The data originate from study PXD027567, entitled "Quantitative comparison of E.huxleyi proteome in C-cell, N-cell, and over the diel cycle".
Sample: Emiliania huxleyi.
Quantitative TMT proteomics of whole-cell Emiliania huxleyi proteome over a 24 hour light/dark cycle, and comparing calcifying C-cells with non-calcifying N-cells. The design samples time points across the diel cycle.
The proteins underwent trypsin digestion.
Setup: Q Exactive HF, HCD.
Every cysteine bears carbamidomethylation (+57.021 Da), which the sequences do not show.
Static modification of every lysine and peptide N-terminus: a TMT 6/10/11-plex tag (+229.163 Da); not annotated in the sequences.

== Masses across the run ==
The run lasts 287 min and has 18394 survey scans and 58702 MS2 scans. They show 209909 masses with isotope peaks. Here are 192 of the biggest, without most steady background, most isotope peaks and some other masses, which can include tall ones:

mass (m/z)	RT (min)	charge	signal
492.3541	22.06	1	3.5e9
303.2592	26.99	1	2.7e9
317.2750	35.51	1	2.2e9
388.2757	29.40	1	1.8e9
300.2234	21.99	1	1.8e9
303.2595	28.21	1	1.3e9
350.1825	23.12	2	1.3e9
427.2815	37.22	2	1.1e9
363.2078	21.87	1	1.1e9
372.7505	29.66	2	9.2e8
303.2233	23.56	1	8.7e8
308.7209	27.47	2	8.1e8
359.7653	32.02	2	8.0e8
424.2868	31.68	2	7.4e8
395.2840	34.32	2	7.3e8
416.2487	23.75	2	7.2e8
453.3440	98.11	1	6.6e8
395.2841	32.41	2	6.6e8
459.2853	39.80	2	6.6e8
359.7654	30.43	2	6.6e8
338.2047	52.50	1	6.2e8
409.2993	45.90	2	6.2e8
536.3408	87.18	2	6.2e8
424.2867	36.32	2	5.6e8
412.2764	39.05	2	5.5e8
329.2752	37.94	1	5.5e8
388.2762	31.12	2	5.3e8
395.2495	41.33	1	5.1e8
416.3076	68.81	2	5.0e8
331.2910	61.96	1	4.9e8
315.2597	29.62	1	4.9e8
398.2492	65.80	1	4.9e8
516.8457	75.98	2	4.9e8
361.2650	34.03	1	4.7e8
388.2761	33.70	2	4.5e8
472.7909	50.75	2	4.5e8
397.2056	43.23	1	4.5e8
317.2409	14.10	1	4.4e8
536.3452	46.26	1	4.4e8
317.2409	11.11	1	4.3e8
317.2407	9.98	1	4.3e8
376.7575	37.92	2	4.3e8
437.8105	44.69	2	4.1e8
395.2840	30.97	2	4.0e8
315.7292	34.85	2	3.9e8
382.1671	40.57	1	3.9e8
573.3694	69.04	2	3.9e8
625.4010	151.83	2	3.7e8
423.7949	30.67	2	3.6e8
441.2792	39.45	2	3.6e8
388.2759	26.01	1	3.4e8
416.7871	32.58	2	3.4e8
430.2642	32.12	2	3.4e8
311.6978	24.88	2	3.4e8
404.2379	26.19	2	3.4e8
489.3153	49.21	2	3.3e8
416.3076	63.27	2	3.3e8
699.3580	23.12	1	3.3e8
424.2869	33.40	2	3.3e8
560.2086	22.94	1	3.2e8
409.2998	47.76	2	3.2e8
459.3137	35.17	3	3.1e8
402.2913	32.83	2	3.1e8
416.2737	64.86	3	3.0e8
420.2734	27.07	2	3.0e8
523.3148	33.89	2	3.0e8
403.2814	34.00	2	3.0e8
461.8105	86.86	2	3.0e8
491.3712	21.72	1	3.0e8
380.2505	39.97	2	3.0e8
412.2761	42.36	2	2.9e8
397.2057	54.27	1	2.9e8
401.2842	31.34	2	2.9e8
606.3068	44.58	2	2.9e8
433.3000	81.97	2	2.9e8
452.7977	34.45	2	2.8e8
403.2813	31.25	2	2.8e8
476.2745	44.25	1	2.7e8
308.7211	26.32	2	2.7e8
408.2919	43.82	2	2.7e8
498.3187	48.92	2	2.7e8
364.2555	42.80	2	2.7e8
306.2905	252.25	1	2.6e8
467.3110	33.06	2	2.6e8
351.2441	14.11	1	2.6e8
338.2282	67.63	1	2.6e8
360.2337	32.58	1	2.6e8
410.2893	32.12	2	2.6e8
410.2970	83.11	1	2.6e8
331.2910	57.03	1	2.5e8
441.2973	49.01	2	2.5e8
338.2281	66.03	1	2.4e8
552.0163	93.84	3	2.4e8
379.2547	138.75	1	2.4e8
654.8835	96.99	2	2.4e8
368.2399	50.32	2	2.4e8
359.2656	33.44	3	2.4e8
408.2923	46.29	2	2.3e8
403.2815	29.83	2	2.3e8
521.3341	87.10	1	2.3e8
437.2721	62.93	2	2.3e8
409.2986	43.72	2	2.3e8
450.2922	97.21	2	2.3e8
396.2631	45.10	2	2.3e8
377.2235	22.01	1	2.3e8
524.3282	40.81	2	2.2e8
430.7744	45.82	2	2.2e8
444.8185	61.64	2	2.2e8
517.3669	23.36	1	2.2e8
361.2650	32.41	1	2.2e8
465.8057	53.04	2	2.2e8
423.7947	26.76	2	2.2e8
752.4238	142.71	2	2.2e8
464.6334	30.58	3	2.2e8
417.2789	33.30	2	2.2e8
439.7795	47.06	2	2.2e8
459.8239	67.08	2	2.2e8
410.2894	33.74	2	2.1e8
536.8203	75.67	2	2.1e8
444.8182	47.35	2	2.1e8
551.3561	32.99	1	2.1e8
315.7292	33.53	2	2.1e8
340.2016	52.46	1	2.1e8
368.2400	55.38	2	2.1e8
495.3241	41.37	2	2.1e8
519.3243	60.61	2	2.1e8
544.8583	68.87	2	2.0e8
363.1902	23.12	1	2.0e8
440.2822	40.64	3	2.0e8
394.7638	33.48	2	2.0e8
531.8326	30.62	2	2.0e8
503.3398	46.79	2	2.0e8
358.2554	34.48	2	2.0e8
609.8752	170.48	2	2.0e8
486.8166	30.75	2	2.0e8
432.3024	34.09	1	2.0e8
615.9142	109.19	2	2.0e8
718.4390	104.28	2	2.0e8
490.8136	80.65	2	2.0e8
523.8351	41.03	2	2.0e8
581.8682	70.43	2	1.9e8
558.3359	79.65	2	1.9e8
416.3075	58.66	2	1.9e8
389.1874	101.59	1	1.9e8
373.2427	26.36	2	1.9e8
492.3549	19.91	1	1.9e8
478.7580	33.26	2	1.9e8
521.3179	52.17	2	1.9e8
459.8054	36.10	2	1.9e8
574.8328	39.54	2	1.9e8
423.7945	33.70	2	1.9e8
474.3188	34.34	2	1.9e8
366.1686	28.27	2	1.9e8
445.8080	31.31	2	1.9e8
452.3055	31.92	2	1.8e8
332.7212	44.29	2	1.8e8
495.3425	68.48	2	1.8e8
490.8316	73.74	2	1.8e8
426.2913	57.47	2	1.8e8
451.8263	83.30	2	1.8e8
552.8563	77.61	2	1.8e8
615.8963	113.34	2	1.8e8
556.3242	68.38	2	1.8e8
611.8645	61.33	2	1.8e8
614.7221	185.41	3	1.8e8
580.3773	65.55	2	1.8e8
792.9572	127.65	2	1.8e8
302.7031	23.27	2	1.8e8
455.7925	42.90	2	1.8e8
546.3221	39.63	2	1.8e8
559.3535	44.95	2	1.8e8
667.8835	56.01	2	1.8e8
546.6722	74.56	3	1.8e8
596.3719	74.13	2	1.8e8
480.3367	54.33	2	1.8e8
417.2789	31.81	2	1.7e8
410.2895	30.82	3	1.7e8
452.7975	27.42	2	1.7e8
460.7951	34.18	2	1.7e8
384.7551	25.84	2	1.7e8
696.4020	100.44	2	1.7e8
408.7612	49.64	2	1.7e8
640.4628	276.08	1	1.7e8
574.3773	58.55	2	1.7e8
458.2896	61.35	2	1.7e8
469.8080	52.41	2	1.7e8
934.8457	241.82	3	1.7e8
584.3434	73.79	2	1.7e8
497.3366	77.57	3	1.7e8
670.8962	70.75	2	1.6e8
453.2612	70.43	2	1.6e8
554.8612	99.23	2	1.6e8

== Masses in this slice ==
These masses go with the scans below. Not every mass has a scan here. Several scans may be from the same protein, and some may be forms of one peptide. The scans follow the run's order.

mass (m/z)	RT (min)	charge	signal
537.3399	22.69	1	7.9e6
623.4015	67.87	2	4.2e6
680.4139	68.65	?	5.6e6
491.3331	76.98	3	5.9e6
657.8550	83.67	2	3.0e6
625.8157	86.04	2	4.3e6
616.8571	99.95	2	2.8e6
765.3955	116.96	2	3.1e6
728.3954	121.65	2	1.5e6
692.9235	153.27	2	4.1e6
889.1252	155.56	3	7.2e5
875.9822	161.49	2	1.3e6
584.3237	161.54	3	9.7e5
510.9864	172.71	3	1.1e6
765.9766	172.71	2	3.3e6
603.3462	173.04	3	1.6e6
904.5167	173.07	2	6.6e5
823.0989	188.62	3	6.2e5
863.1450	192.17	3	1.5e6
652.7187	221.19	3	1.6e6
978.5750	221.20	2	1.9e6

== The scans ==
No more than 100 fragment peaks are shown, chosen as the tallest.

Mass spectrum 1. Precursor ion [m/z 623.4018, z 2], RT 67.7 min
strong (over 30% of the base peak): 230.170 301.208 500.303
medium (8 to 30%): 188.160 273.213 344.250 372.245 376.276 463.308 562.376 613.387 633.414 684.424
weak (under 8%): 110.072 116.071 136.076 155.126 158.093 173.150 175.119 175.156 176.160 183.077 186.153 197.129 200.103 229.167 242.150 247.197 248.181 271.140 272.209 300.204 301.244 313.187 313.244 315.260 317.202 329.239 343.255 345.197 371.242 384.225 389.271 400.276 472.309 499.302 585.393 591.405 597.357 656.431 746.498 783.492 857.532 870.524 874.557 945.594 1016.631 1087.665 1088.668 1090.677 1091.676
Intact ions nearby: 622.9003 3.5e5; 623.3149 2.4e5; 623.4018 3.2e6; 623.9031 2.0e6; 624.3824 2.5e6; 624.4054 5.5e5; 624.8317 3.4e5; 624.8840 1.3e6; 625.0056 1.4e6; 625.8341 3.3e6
What each peak is: 376.276 [y1 +K], 463.308 [y2 +S], 562.376 [y3 +V], 633.414 [y4 +A], 746.498 [y5 +I], 874.557 [y6 +Q], 945.594 [y7 +A], 301.208 [b1 +A], 372.245 [b2 +A], 500.303 [b3 +Q], 613.387 [b4 +I], 684.424 [b5 +A], 783.492 [b6 +V], 870.524 [b7 +S], 857.532 [y6-NH3], 273.213 [a1], 344.250 [a2], 472.309 [a3], 585.393 [a4], 656.431 [a5], 200.103 [AQ internal], 242.150 [QI internal], 313.187 [AQI internal], 384.225 [AQIA internal], 230.170 [cleaved tag]
Peptide: AAQIAVSK
P(correct): 99%
From: Adenylyl-sulfate kinase (EHUX00137_LOCUS38871, A0A7S3WZ06)

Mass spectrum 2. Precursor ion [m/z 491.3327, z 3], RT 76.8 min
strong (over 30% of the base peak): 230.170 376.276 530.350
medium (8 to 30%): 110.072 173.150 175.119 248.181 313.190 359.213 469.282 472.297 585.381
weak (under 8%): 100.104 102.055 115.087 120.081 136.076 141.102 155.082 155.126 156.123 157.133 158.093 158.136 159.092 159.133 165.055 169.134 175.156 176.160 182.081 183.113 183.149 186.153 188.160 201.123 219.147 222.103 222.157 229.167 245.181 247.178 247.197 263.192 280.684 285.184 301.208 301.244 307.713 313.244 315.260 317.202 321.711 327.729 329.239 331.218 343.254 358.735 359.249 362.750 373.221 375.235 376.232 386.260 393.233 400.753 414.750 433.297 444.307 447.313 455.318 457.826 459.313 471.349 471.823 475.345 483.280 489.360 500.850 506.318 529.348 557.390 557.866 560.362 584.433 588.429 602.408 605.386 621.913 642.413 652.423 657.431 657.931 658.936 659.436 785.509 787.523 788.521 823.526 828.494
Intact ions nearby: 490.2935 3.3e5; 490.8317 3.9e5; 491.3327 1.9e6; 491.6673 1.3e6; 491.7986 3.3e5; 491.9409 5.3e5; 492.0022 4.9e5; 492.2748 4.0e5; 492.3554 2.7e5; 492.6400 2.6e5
What each peak is: 376.276 [y1 +K], 433.297 [y2 +G], 530.350 [y3 +P], 444.307 [y4(2+) +K], 500.850 [y5(2+) +L], 557.390 [y6(2+) +L], 359.213 [b1 +E], 472.297 [b2 +L], 585.381 [b3 +L], 471.823 [b4(2+) +K], 359.249 [y1-NH3], 331.218 [a1], 584.433 [LLK internal], 102.055 [immonium E], 230.170 [cleaved tag]
Peptide: ELLKPGK
P(correct): 95%
From: Adenylyl-sulfate kinase (EHUX00137_LOCUS38871, A0A7S3WZ06)

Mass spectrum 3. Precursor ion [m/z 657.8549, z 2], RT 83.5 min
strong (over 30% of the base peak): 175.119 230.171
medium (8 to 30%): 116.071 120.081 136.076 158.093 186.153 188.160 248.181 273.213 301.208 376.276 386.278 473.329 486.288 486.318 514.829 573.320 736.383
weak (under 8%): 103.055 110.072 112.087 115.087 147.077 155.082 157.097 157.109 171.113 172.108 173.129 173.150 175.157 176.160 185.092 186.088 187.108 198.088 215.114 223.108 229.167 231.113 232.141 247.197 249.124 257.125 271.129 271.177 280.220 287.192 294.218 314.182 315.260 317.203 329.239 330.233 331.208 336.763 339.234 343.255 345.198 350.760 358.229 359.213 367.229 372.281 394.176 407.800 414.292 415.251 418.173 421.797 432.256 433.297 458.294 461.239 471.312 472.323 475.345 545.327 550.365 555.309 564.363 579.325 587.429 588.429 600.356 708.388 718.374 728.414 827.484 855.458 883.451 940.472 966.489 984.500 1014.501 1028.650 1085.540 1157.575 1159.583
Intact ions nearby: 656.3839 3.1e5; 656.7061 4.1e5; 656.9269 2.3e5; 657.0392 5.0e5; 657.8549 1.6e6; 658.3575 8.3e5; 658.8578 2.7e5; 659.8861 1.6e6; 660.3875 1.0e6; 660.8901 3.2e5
What each peak is: 175.119 [y1 +R], 232.141 [y2 +G], 331.208 [y3 +V], 432.256 [y4 +T], 579.325 [y5 +F], 1014.501 [y10], 301.208 [b1 +A], 358.229 [b2 +G], 415.251 [b3 +G], 486.288 [b4 +A], 573.320 [b5 +S], 736.383 [b6 +Y], 883.451 [b7 +F], 984.500 [b8 +T], 157.109 [y1-H2O], 158.093 [y1-NH3], 215.114 [y2-NH3], 314.182 [y3-NH3], 555.309 [b5-H2O], 718.374 [b6-H2O], 966.489 [b8-H2O], 273.213 [a1], 330.233 [a2], 458.294 [a4], 545.327 [a5], 708.388 [a6], 855.458 [a7], 186.088 [GGA internal], 112.087 [immonium R-NH3], 120.081 [immonium F], 136.076 [immonium Y], 230.171 [cleaved tag]
Peptide: AGGASYFTVGR
P(correct): 99%
From: Adenylyl-sulfate kinase (EHUX00137_LOCUS38871, A0A7S3WZ06)

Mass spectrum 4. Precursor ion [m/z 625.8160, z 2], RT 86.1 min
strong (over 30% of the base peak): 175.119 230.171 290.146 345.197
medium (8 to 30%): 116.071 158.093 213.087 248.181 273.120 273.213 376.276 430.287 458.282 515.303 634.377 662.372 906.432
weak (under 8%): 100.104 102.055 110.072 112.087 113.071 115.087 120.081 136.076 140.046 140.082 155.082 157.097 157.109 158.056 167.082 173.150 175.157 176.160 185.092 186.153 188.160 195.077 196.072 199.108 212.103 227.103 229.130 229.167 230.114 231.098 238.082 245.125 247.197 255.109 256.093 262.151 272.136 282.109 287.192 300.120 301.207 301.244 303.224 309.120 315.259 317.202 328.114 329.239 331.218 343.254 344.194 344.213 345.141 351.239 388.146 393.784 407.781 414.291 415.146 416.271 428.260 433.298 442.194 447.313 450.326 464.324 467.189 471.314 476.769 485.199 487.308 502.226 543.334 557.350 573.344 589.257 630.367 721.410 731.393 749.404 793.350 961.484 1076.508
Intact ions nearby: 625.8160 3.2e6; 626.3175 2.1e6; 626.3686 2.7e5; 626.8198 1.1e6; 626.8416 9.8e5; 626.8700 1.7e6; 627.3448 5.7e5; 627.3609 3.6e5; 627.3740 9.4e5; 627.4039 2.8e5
What each peak is: 175.119 [y1 +R], 290.146 [y2 +D], 502.226 [y4 +PD], 589.257 [y5 +S], 793.350 [y7 +GF], 906.432 [y8 +L], 345.197 [b1 +D], 458.282 [b2 +L], 515.303 [b3 +G], 662.372 [b4 +F], 749.404 [b5 +S], 961.484 [b7 +PD], 1076.508 [b8 +D], 157.109 [y1-H2O], 158.093 [y1-NH3], 272.136 [y2-H2O], 273.120 [y2-NH3], 388.146 [y3-NH3], 485.199 [y4-NH3], 731.393 [b5-H2O], 317.202 [a1], 430.287 [a2], 487.308 [a3], 634.377 [a4], 721.410 [a5], 157.097 [SP-CO internal], 167.082 [SP-H2O internal], 185.092 [SP internal], 213.087 [PD internal], 282.109 [SPD-H2O internal], 300.120 [SPD internal], 328.114 [PDD internal], 415.146 [SPDD internal], 112.087 [immonium R-NH3], 120.081 [immonium F], 230.171 [cleaved tag]
Peptide: DLGFSPDDR
P(correct): 99%
From: Adenylyl-sulfate kinase (EHUX00137_LOCUS38871, A0A7S3WZ06)

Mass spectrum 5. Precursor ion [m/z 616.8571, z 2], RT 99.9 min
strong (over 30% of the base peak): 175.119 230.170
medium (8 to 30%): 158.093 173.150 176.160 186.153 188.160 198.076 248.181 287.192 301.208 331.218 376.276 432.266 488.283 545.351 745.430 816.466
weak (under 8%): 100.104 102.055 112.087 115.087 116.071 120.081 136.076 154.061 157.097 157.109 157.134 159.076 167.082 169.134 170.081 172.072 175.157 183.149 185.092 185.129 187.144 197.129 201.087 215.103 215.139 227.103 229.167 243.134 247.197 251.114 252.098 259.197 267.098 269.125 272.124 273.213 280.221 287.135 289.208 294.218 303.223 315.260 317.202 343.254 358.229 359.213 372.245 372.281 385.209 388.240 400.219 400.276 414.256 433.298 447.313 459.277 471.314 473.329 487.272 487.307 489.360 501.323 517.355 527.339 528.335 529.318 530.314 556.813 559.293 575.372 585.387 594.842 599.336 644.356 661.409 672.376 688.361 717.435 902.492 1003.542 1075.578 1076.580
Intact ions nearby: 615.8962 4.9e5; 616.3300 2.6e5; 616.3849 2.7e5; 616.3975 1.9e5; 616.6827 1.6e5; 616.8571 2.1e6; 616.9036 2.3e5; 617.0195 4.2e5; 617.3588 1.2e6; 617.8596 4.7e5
What each peak is: 175.119 [y1 +R], 488.283 [y4 +ALE], 688.361 [y6 +AE], 902.492 [y8 +TI], 331.218 [b1 +T], 432.266 [b2 +T], 545.351 [b3 +I], 745.430 [b5 +AE], 816.466 [b6 +A], 157.109 [y1-H2O], 158.093 [y1-NH3], 287.135 [y2-NH3], 400.219 [y3-NH3], 414.256 [b2-H2O], 527.339 [b3-H2O], 303.223 [a1], 517.355 [a3], 717.435 [a5], 272.124 [AEA internal], 385.209 [IAEA internal], 102.055 [immonium E], 112.087 [immonium R-NH3], 230.170 [cleaved tag]
Peptide: TTIAEALER
P(correct): 70%
From: Adenylyl-sulfate kinase (EHUX00137_LOCUS38871, A0A7S3WZ06), if the peptide is right

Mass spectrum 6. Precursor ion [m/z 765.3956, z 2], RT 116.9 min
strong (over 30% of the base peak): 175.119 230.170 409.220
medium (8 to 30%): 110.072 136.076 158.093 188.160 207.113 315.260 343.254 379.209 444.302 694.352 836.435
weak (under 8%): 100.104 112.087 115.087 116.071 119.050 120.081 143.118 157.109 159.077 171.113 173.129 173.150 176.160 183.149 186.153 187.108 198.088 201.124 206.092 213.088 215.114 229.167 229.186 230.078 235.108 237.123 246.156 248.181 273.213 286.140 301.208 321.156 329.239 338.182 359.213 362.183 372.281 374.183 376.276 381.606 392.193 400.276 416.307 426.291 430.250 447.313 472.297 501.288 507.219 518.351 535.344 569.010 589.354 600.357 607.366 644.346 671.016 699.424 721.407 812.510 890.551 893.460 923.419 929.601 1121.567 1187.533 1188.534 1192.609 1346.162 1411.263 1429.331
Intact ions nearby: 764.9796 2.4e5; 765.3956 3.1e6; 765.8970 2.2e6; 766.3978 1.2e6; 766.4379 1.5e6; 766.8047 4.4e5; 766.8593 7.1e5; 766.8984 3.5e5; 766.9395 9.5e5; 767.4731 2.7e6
What each peak is: 175.119 [y1 +R], 338.182 [y2 +Y], 409.220 [y3 +A], 694.352 [y6 +GLD], 923.419 [y8 +ND], 1187.533 [y10 +TY], 343.254 [b1 +I], 444.302 [b2 +T], 607.366 [b3 +Y], 721.407 [b4 +N], 836.435 [b5 +D], 893.460 [b6 +G], 1121.567 [b8 +LD], 1192.609 [b9 +A], 157.109 [y1-H2O], 158.093 [y1-NH3], 321.156 [y2-NH3], 392.193 [y3-NH3], 507.219 [y4-NH3], 426.291 [b2-H2O], 589.354 [b3-H2O], 315.260 [a1], 416.307 [a2], 143.118 [GL-CO internal], 171.113 [GL internal], 207.113 [AY-CO internal], 230.078 [ND internal], 235.108 [AY internal], 286.140 [DGL internal], 112.087 [immonium R-NH3], 136.076 [immonium Y], 230.170 [cleaved tag], 1188.534 [y10 iso1]
Peptide: ITYNDGLDAYR
P(correct): 99%
From: Adenylyl-sulfate kinase (EHUX00137_LOCUS38871, A0A7S3WZ06)

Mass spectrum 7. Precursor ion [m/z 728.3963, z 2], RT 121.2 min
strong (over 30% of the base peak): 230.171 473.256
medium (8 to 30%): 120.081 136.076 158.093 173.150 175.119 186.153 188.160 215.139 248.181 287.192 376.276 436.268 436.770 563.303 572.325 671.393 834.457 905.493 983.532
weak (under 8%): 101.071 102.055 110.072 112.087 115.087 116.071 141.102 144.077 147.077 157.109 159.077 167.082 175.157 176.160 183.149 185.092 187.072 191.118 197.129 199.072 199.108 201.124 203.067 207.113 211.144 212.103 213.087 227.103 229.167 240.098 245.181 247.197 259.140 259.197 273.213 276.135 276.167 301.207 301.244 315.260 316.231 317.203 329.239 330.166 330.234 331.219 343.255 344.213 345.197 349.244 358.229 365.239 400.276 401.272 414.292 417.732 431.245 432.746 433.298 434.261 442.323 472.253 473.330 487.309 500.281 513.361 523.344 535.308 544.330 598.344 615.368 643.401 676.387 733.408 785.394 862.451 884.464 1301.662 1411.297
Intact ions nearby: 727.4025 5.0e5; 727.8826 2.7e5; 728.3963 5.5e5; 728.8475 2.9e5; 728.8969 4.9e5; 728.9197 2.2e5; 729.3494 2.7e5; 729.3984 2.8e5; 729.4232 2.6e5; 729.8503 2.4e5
What each peak is: 175.119 [y1 +R], 276.167 [y2 +T], 785.394 [y6], 884.464 [y7 +V], 983.532 [y8 +V], 287.192 [b1 +G], 358.229 [b2 +A], 473.256 [b3 +D], 572.325 [b4 +V], 671.393 [b5 +V], 834.457 [b6 +Y], 905.493 [b7 +A], 157.109 [y1-H2O], 158.093 [y1-NH3], 259.140 [y2-NH3], 259.197 [a1], 330.234 [a2], 544.330 [a4], 643.401 [a5], 101.071 [immonium Q], 112.087 [immonium R-NH3], 120.081 [immonium F], 136.076 [immonium Y], 230.171 [cleaved tag]
Peptide: GADVVYAFQTR
P(correct): 99%
From: Adenylyl-sulfate kinase (EHUX00137_LOCUS38871, A0A7S3WZ06)

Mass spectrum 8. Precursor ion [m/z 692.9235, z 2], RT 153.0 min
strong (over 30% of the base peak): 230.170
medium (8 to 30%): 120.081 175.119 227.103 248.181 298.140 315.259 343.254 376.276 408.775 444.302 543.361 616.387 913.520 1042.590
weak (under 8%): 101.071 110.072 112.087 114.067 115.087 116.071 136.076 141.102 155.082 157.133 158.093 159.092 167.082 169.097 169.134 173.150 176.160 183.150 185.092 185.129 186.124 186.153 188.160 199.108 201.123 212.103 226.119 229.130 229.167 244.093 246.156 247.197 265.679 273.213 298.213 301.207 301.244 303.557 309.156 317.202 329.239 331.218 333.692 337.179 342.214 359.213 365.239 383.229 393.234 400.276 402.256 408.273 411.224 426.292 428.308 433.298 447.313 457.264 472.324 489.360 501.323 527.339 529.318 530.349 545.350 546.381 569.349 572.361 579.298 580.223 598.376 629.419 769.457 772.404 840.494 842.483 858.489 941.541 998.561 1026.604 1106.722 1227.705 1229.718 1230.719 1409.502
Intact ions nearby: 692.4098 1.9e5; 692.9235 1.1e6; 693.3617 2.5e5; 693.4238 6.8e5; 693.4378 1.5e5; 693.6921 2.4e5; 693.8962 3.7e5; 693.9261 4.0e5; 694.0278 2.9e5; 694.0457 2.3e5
What each peak is: 175.119 [y1 +R], 246.156 [y2 +A], 472.324 [y4 +LL], 543.361 [y5 +A], 769.457 [y7 +PE], 840.494 [y8 +A], 941.541 [y9 +T], 1042.590 [y10 +T], 343.254 [b1 +I], 444.302 [b2 +T], 545.350 [b3 +T], 616.387 [b4 +A], 842.483 [b6 +PE], 913.520 [b7 +A], 1026.604 [b8 +L], 158.093 [y1-NH3], 229.130 [y2-NH3], 342.214 [y3-NH3], 426.292 [b2-H2O], 527.339 [b3-H2O], 598.376 [b4-H2O], 315.259 [a1], 298.140 [APE internal], 298.213 [ALL internal], 411.224 [PEAL internal], 112.087 [immonium R-NH3], 230.170 [cleaved tag]
Peptide: ITTAPEALLAR
P(correct): 99%
From: Adenylyl-sulfate kinase (EHUX00137_LOCUS38871, A0A7S3WZ06)

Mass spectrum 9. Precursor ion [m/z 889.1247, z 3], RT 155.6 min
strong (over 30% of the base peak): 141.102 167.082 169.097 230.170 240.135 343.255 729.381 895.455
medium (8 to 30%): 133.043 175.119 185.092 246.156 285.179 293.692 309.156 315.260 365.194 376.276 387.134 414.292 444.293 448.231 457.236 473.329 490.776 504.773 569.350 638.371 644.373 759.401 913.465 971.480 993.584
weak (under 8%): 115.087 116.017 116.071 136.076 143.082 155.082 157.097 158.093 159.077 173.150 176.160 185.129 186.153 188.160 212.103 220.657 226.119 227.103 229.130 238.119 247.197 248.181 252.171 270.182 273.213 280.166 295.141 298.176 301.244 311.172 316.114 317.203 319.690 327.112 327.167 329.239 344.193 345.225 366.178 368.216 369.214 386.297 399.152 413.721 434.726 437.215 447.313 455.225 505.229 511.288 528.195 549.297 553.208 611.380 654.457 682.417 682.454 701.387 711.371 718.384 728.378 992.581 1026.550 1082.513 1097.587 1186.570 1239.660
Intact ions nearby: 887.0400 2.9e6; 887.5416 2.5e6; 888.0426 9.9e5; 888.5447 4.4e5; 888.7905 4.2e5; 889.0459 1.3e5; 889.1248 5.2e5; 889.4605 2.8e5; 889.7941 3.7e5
What each peak is: 175.119 [y1 +R], 246.156 [y2 +A], 345.225 [y3 +V], 444.293 [y4 +V], 644.373 [y6 +AE], 759.401 [y7 +D], 971.480 [y9 +PD], 1186.570 [y11 +SQ], 343.255 [b1 +I], 569.350 [b3 +PE], 729.381 [b4 +C], 913.465 [b6 +PS], 1026.550 [b7 +I], 1097.587 [b8 +A], 1239.660 [b10 +AA], 158.093 [y1-NH3], 229.130 [y2-NH3], 1082.513 [y10-NH3], 711.371 [b4-H2O], 895.455 [b6-H2O], 315.260 [a1], 701.387 [a4], 240.135 [AAP internal], 270.182 [VVA internal], 280.166 [PSI-H2O internal], 298.176 [PSI internal], 311.172 [AAAP internal], 316.114 [DAE internal], 327.167 [PAAS internal], 369.214 [PSIA internal], 387.134 [PEC internal], 399.152 [PDDA internal], 455.225 [PAASQ internal], 511.288 [PSIAAA internal], 528.195 [PDDAE internal], 133.043 [immonium C(cam)], 230.170 [cleaved tag]
Peptide: IPECPSIAAAPAASQPDDAEVVAR picked at isotope +1
P(correct): 99%
From: Adenylyl-sulfate kinase (EHUX00137_LOCUS38871, A0A7S3WZ06)

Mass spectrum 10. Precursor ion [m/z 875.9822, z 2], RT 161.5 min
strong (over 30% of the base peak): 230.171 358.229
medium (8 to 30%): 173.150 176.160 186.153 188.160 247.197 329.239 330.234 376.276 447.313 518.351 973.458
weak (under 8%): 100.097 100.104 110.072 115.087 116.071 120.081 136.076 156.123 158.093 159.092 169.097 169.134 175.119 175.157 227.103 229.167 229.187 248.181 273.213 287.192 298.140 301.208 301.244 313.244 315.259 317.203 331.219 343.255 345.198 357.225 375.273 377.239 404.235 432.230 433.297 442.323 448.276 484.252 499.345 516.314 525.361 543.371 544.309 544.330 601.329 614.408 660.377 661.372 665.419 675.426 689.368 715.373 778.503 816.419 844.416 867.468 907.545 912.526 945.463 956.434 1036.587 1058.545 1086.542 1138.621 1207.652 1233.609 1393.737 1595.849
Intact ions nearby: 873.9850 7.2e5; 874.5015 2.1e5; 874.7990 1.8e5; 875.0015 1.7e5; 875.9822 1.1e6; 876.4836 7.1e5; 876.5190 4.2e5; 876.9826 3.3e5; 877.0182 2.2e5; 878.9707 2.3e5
What each peak is: 376.276 [y1 +K], 447.313 [y2 +A], 518.351 [y3 +A], 665.419 [y4 +F], 778.503 [y5 +L], 907.545 [y6 +E], 1036.587 [y7 +E], 1207.652 [y9 +GN], 1393.737 [y10 +W], 358.229 [b1 +Q], 544.309 [b2 +W], 601.329 [b3 +G], 715.373 [b4 +N], 844.416 [b5 +E], 973.458 [b6 +E], 1086.542 [b7 +L], 1233.609 [b8 +F], 956.434 [b6-NH3], 330.234 [a1], 516.314 [a2], 816.419 [a5], 945.463 [a6], 1058.545 [a7], 867.468 [p-NH3(2+)], 120.081 [immonium F], 159.092 [immonium W], 230.171 [cleaved tag]
Peptide: QWGNEELFAAK
P(correct): 99%
From: Uncharacterized protein (EMIHUDRAFT_124902, R1D3E9)

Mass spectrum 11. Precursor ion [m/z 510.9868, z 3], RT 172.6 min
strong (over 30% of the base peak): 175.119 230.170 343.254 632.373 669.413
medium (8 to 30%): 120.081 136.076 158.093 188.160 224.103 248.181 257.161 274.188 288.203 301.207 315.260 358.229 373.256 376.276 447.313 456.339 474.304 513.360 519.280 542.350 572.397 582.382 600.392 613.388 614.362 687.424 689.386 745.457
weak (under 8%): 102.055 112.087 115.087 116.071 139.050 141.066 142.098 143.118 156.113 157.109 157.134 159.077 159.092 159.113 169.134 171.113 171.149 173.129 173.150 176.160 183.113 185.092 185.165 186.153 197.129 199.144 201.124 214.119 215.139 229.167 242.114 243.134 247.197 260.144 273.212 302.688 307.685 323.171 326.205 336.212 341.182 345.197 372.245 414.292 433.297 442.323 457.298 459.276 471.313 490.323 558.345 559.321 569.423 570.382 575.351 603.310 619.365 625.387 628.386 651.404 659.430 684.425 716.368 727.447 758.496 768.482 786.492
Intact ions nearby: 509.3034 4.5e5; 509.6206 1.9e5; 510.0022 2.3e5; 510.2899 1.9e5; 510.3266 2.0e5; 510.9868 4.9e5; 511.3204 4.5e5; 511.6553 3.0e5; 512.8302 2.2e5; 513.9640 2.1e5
What each peak is: 175.119 [y1 +R], 274.188 [y2 +V], 373.256 [y3 +V], 474.304 [y4 +T], 575.351 [y5 +T], 632.373 [y6 +G], 745.457 [y7 +L], 343.254 [b1 +I], 456.339 [b2 +L], 513.360 [b3 +G], 600.392 [b4 +S], 687.424 [b5 +S], 786.492 [b6 +V], 157.109 [y1-H2O], 158.093 [y1-NH3], 257.161 [y2-NH3], 614.362 [y6-H2O], 307.685 [y6-H2O(2+)], 727.447 [y7-H2O], 582.382 [b4-H2O], 669.413 [b5-H2O], 768.482 [b6-H2O], 315.260 [a1], 572.397 [a4], 659.430 [a5], 758.496 [a6], 141.066 [GT-H2O internal], 143.118 [LG-CO internal], 159.077 [GT internal], 171.113 [LG internal], 171.149 [VV-CO internal], 173.129 [TV-CO internal], 183.113 [TV-H2O internal], 199.144 [VV internal], 201.124 [TV internal], 112.087 [immonium R-NH3], 230.170 [cleaved tag]
Peptide: ILGSSVLGTTVVR
P(correct): 99%
From: Uncharacterized protein (EMIHUDRAFT_124902, R1D3E9)

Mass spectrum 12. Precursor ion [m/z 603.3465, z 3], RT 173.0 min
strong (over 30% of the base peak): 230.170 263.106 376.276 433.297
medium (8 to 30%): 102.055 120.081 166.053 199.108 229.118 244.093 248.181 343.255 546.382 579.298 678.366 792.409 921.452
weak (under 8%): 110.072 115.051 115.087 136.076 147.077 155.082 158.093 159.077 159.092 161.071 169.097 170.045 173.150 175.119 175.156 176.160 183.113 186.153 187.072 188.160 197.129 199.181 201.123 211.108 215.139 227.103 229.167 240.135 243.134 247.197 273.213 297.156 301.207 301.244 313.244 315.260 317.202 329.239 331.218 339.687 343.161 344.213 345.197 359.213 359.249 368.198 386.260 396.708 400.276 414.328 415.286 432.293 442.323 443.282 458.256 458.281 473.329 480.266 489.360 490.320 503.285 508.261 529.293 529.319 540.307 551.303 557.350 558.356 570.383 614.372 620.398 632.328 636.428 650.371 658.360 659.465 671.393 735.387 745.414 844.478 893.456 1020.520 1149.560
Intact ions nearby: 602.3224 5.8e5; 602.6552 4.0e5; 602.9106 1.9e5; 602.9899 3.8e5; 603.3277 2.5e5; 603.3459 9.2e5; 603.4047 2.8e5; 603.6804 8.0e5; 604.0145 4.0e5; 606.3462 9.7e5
What each peak is: 376.276 [y1 +K], 433.297 [y2 +G], 546.382 [y3 +L], 659.465 [y4 +L], 345.197 [b1 +D], 508.261 [b2 +Y], 579.298 [b3 +A], 678.366 [b4 +V], 735.387 [b5 +G], 792.409 [b6 +G], 921.452 [b7 +E], 1020.520 [b8 +V], 1149.560 [b9 +E], 359.249 [y1-NH3], 415.286 [y2-H2O], 317.202 [a1], 480.266 [a2], 551.303 [a3], 650.371 [a4], 893.456 [a7], 115.051 [GG internal], 159.077 [GE-CO internal], 187.072 [GE internal], 201.123 [EV-CO internal], 211.108 [EV-H2O internal], 215.139 [EL-CO internal], 229.118 [EV internal], 243.134 [EL internal], 244.093 [GGE internal], 343.161 [VGGE internal], 102.055 [immonium E], 136.076 [immonium Y], 230.170 [cleaved tag]
Peptide: DYAVGGEVELLGK
P(correct): 99%
From: Adenylyl-sulfate kinase (EHUX00137_LOCUS38871, A0A7S3WZ06)

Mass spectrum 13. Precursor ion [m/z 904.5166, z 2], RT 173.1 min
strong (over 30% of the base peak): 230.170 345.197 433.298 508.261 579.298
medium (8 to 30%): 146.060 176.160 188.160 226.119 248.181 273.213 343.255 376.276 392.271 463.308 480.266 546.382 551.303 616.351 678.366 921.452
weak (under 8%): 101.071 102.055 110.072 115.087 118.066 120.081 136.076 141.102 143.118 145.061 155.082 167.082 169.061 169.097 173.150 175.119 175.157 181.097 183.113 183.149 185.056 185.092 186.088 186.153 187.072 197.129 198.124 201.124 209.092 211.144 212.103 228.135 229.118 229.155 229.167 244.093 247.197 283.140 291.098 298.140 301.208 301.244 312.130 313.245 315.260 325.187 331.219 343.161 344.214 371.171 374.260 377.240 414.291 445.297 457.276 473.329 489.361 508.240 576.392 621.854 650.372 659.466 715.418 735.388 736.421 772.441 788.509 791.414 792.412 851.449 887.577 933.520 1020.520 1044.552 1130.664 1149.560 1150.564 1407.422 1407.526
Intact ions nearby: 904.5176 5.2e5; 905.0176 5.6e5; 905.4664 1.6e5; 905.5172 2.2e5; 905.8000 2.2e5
Same neutral mass as scan 12, at another charge and at about the same time. Recurring here: that scan's b6, b7, b8, b9, y1, y2, y3 and y4.
What each peak is: 376.276 [y1 +K], 433.298 [y2 +G], 546.382 [y3 +L], 659.466 [y4 +L], 788.509 [y5 +E], 887.577 [y6 +V], 1130.664 [y9 +GGE], 345.197 [b1 +D], 508.261 [b2 +Y], 579.298 [b3 +A], 678.366 [b4 +V], 735.388 [b5 +G], 792.412 [b6 +G], 921.452 [b7 +E], 1020.520 [b8 +V], 1149.560 [b9 +E], 480.266 [a2], 551.303 [a3], 650.372 [a4], 228.135 [AVG internal], 244.093 [GGE internal], 343.161 [VGGE internal], 102.055 [immonium E], 136.076 [immonium Y], 230.170 [cleaved tag]
Peptide: DYAVGGEVELLGK
P(correct): 99%
From: Adenylyl-sulfate kinase (EHUX00137_LOCUS38871, A0A7S3WZ06)

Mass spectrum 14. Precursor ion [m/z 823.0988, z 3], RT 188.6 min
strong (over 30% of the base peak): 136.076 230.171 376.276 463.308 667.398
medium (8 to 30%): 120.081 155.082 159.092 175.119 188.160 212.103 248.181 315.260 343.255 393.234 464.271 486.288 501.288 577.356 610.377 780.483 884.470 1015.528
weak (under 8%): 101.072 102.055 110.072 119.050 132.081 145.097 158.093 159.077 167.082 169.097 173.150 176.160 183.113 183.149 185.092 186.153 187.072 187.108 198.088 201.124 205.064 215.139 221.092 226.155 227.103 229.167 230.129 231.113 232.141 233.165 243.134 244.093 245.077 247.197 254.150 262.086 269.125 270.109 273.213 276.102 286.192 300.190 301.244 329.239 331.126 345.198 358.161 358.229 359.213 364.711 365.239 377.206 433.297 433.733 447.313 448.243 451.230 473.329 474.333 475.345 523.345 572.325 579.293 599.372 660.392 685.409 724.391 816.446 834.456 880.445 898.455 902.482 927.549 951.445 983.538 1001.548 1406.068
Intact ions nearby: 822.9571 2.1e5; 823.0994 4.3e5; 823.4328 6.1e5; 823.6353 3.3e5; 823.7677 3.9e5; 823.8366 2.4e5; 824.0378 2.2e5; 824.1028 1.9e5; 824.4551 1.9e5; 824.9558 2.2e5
What each peak is: 376.276 [y1 +K], 463.308 [y2 +S], 610.377 [y3 +F], 667.398 [y4 +G], 780.483 [y5 +L], 927.549 [y6 +F], 393.234 [b1 +Y], 464.271 [b2 +A], 577.356 [b3 +L], 724.391 [b4 +M[Oxidation]], 898.455 [b6 +SS], 660.392 [b4-CH4SO], 834.456 [b6-CH4SO], 880.445 [b6-H2O], 365.239 [a1], 254.150 [PGV internal], 262.086 [GGM[Oxidation] internal], 101.072 [immonium Q], 120.081 [immonium F], 136.076 [immonium Y], 230.171 [cleaved tag]
Peptide: YALM[Oxidation]SSPGVGGM[Oxidation]QFLGFSK
P(correct): 99%
From: Adenylyl-sulfate kinase (EHUX00137_LOCUS38871, A0A7S3WZ06)

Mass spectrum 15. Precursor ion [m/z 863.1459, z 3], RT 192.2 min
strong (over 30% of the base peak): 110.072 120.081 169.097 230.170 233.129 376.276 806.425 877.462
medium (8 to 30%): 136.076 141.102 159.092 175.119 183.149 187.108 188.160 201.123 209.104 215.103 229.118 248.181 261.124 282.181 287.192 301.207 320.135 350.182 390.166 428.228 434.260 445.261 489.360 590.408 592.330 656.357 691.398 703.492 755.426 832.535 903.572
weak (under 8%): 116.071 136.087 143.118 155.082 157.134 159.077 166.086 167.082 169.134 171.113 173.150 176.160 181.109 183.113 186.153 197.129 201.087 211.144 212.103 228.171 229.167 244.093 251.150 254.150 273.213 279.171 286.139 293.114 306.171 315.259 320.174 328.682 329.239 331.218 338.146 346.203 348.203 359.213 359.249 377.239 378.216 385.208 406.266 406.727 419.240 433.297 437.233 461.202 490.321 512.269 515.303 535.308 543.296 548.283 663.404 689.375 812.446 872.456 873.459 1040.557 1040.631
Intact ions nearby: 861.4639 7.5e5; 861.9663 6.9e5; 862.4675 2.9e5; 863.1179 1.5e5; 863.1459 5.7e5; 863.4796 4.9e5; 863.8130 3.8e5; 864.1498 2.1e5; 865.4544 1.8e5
What each peak is: 376.276 [y1 +K], 489.360 [y2 +L], 590.408 [y3 +T], 703.492 [y4 +L], 832.535 [y5 +E], 903.572 [y6 +A], 1040.631 [y7 +H], 287.192 [b1 +G], 434.260 [b2 +F], 535.308 [b3 +T], 592.330 [b4 +G], 691.398 [b5 +V], 806.425 [b6 +D], 877.462 [b7 +A], 359.249 [y1-NH3], 406.266 [a2], 663.404 [a5], 282.181 [APL internal], 286.139 [VDA internal], 320.135 [HAE-H2O internal], 338.146 [HAE internal], 348.203 [PLH internal], 390.166 [PYE internal], 419.240 [APLH internal], 461.202 [APYE internal], 548.283 [PLHAE internal], 110.072 [immonium H], 120.081 [immonium F], 136.076 [immonium Y], 230.170 [cleaved tag]
Peptide: GFTGVDAPYEAPLHAELTLK
P(correct): 99%
From: Adenylyl-sulfate kinase (EHUX00137_LOCUS38871, A0A7S3WZ06)

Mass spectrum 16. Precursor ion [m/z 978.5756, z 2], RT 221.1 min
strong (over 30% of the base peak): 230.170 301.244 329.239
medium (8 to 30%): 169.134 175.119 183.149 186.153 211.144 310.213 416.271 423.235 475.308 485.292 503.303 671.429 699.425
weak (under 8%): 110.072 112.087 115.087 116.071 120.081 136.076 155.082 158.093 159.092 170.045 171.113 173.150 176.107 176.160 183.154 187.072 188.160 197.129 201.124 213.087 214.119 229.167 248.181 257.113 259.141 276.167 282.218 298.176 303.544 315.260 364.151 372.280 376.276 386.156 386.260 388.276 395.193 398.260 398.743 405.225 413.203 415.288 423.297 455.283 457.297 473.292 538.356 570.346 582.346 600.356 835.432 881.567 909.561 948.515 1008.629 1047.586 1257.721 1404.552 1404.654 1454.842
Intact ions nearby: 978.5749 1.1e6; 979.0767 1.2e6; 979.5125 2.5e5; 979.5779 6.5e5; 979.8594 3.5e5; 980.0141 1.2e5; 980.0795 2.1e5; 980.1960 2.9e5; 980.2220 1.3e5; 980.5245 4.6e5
What each peak is: 175.119 [y1 +R], 276.167 [y2 +T], 423.235 [y3 +F], 835.432 [y7], 948.515 [y8 +L], 1047.586 [y9 +V], 1257.721 [y11 +PI], 329.239 [b1 +V], 416.271 [b2 +S], 503.303 [b3 +S], 600.356 [b4 +P], 699.425 [b5 +V], 909.561 [b7 +PI], 1008.629 [b8 +V], 158.093 [y1-NH3], 259.141 [y2-NH3], 405.225 [y3-H2O], 398.260 [b2-H2O], 485.292 [b3-H2O], 582.346 [b4-H2O], 301.244 [a1], 388.276 [a2], 475.308 [a3], 671.429 [a5], 881.567 [a7], 169.134 [PV-CO internal], 183.149 [PI-CO internal], 197.129 [PV internal], 201.124 [VT internal], 211.144 [PI internal], 298.176 [PVT internal], 310.213 [VPI internal], 364.151 [TDF internal], 413.203 [PVTD internal], 423.297 [PIVL internal], 112.087 [immonium R-NH3], 120.081 [immonium F], 230.170 [cleaved tag]
Peptide: VSSPVPIVLPVTDFTR
P(correct): 99%
From: Adenylyl-sulfate kinase (EHUX00137_LOCUS38871, A0A7S3WZ06)

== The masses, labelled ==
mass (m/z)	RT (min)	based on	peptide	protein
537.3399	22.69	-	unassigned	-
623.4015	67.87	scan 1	AAQIAVSK	Adenylyl-sulfate kinase (A0A7S3WZ06)
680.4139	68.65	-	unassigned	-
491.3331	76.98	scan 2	ELLKPGK	Adenylyl-sulfate kinase (A0A7S3WZ06)
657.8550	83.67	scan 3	AGGASYFTVGR	Adenylyl-sulfate kinase (A0A7S3WZ06)
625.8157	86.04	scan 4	DLGFSPDDR	Adenylyl-sulfate kinase (A0A7S3WZ06)
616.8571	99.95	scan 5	TTIAEALER (uncertain)	Adenylyl-sulfate kinase (A0A7S3WZ06), if the peptide is right
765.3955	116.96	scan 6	ITYNDGLDAYR	Adenylyl-sulfate kinase (A0A7S3WZ06)
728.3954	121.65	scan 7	GADVVYAFQTR	Adenylyl-sulfate kinase (A0A7S3WZ06)
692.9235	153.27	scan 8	ITTAPEALLAR	Adenylyl-sulfate kinase (A0A7S3WZ06)
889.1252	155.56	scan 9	IPECPSIAAAPAASQPDDAEVVAR picked at isotope +1	Adenylyl-sulfate kinase (A0A7S3WZ06)
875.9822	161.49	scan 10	QWGNEELFAAK	Uncharacterized protein (R1D3E9)
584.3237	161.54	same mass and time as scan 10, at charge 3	QWGNEELFAAK	Uncharacterized protein (R1D3E9)
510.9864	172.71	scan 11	ILGSSVLGTTVVR	Uncharacterized protein (R1D3E9)
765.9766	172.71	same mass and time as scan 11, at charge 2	ILGSSVLGTTVVR	Uncharacterized protein (R1D3E9)
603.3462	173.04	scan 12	DYAVGGEVELLGK	Adenylyl-sulfate kinase (A0A7S3WZ06)
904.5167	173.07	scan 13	DYAVGGEVELLGK	Adenylyl-sulfate kinase (A0A7S3WZ06)
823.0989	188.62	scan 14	YALM[Oxidation]SSPGVGGM[Oxidation]QFLGFSK	Adenylyl-sulfate kinase (A0A7S3WZ06)
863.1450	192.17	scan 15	GFTGVDAPYEAPLHAELTLK	Adenylyl-sulfate kinase (A0A7S3WZ06)
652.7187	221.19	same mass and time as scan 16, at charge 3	VSSPVPIVLPVTDFTR	Adenylyl-sulfate kinase (A0A7S3WZ06)
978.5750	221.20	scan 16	VSSPVPIVLPVTDFTR	Adenylyl-sulfate kinase (A0A7S3WZ06)

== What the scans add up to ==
- Scans 1, 2, 3, 4, 6, 7, 8, 9, 12, 13, 14, 15 and 16: 12 peptides of Adenylyl-sulfate kinase (EHUX00137_LOCUS38871, A0A7S3WZ06). These scans cover residues 75-82, 107-130, 214-222, 300-319, 363-373, 450-465, 517-547, 561-571, 662-672 and 700-718 of its 1046 residues. Scan 5 may belong here too.
- Scans 10 and 11: 2 peptides of Uncharacterized protein (EMIHUDRAFT_124902, R1D3E9). These scans cover residues 46-56 and 82-94 of its 107 residues.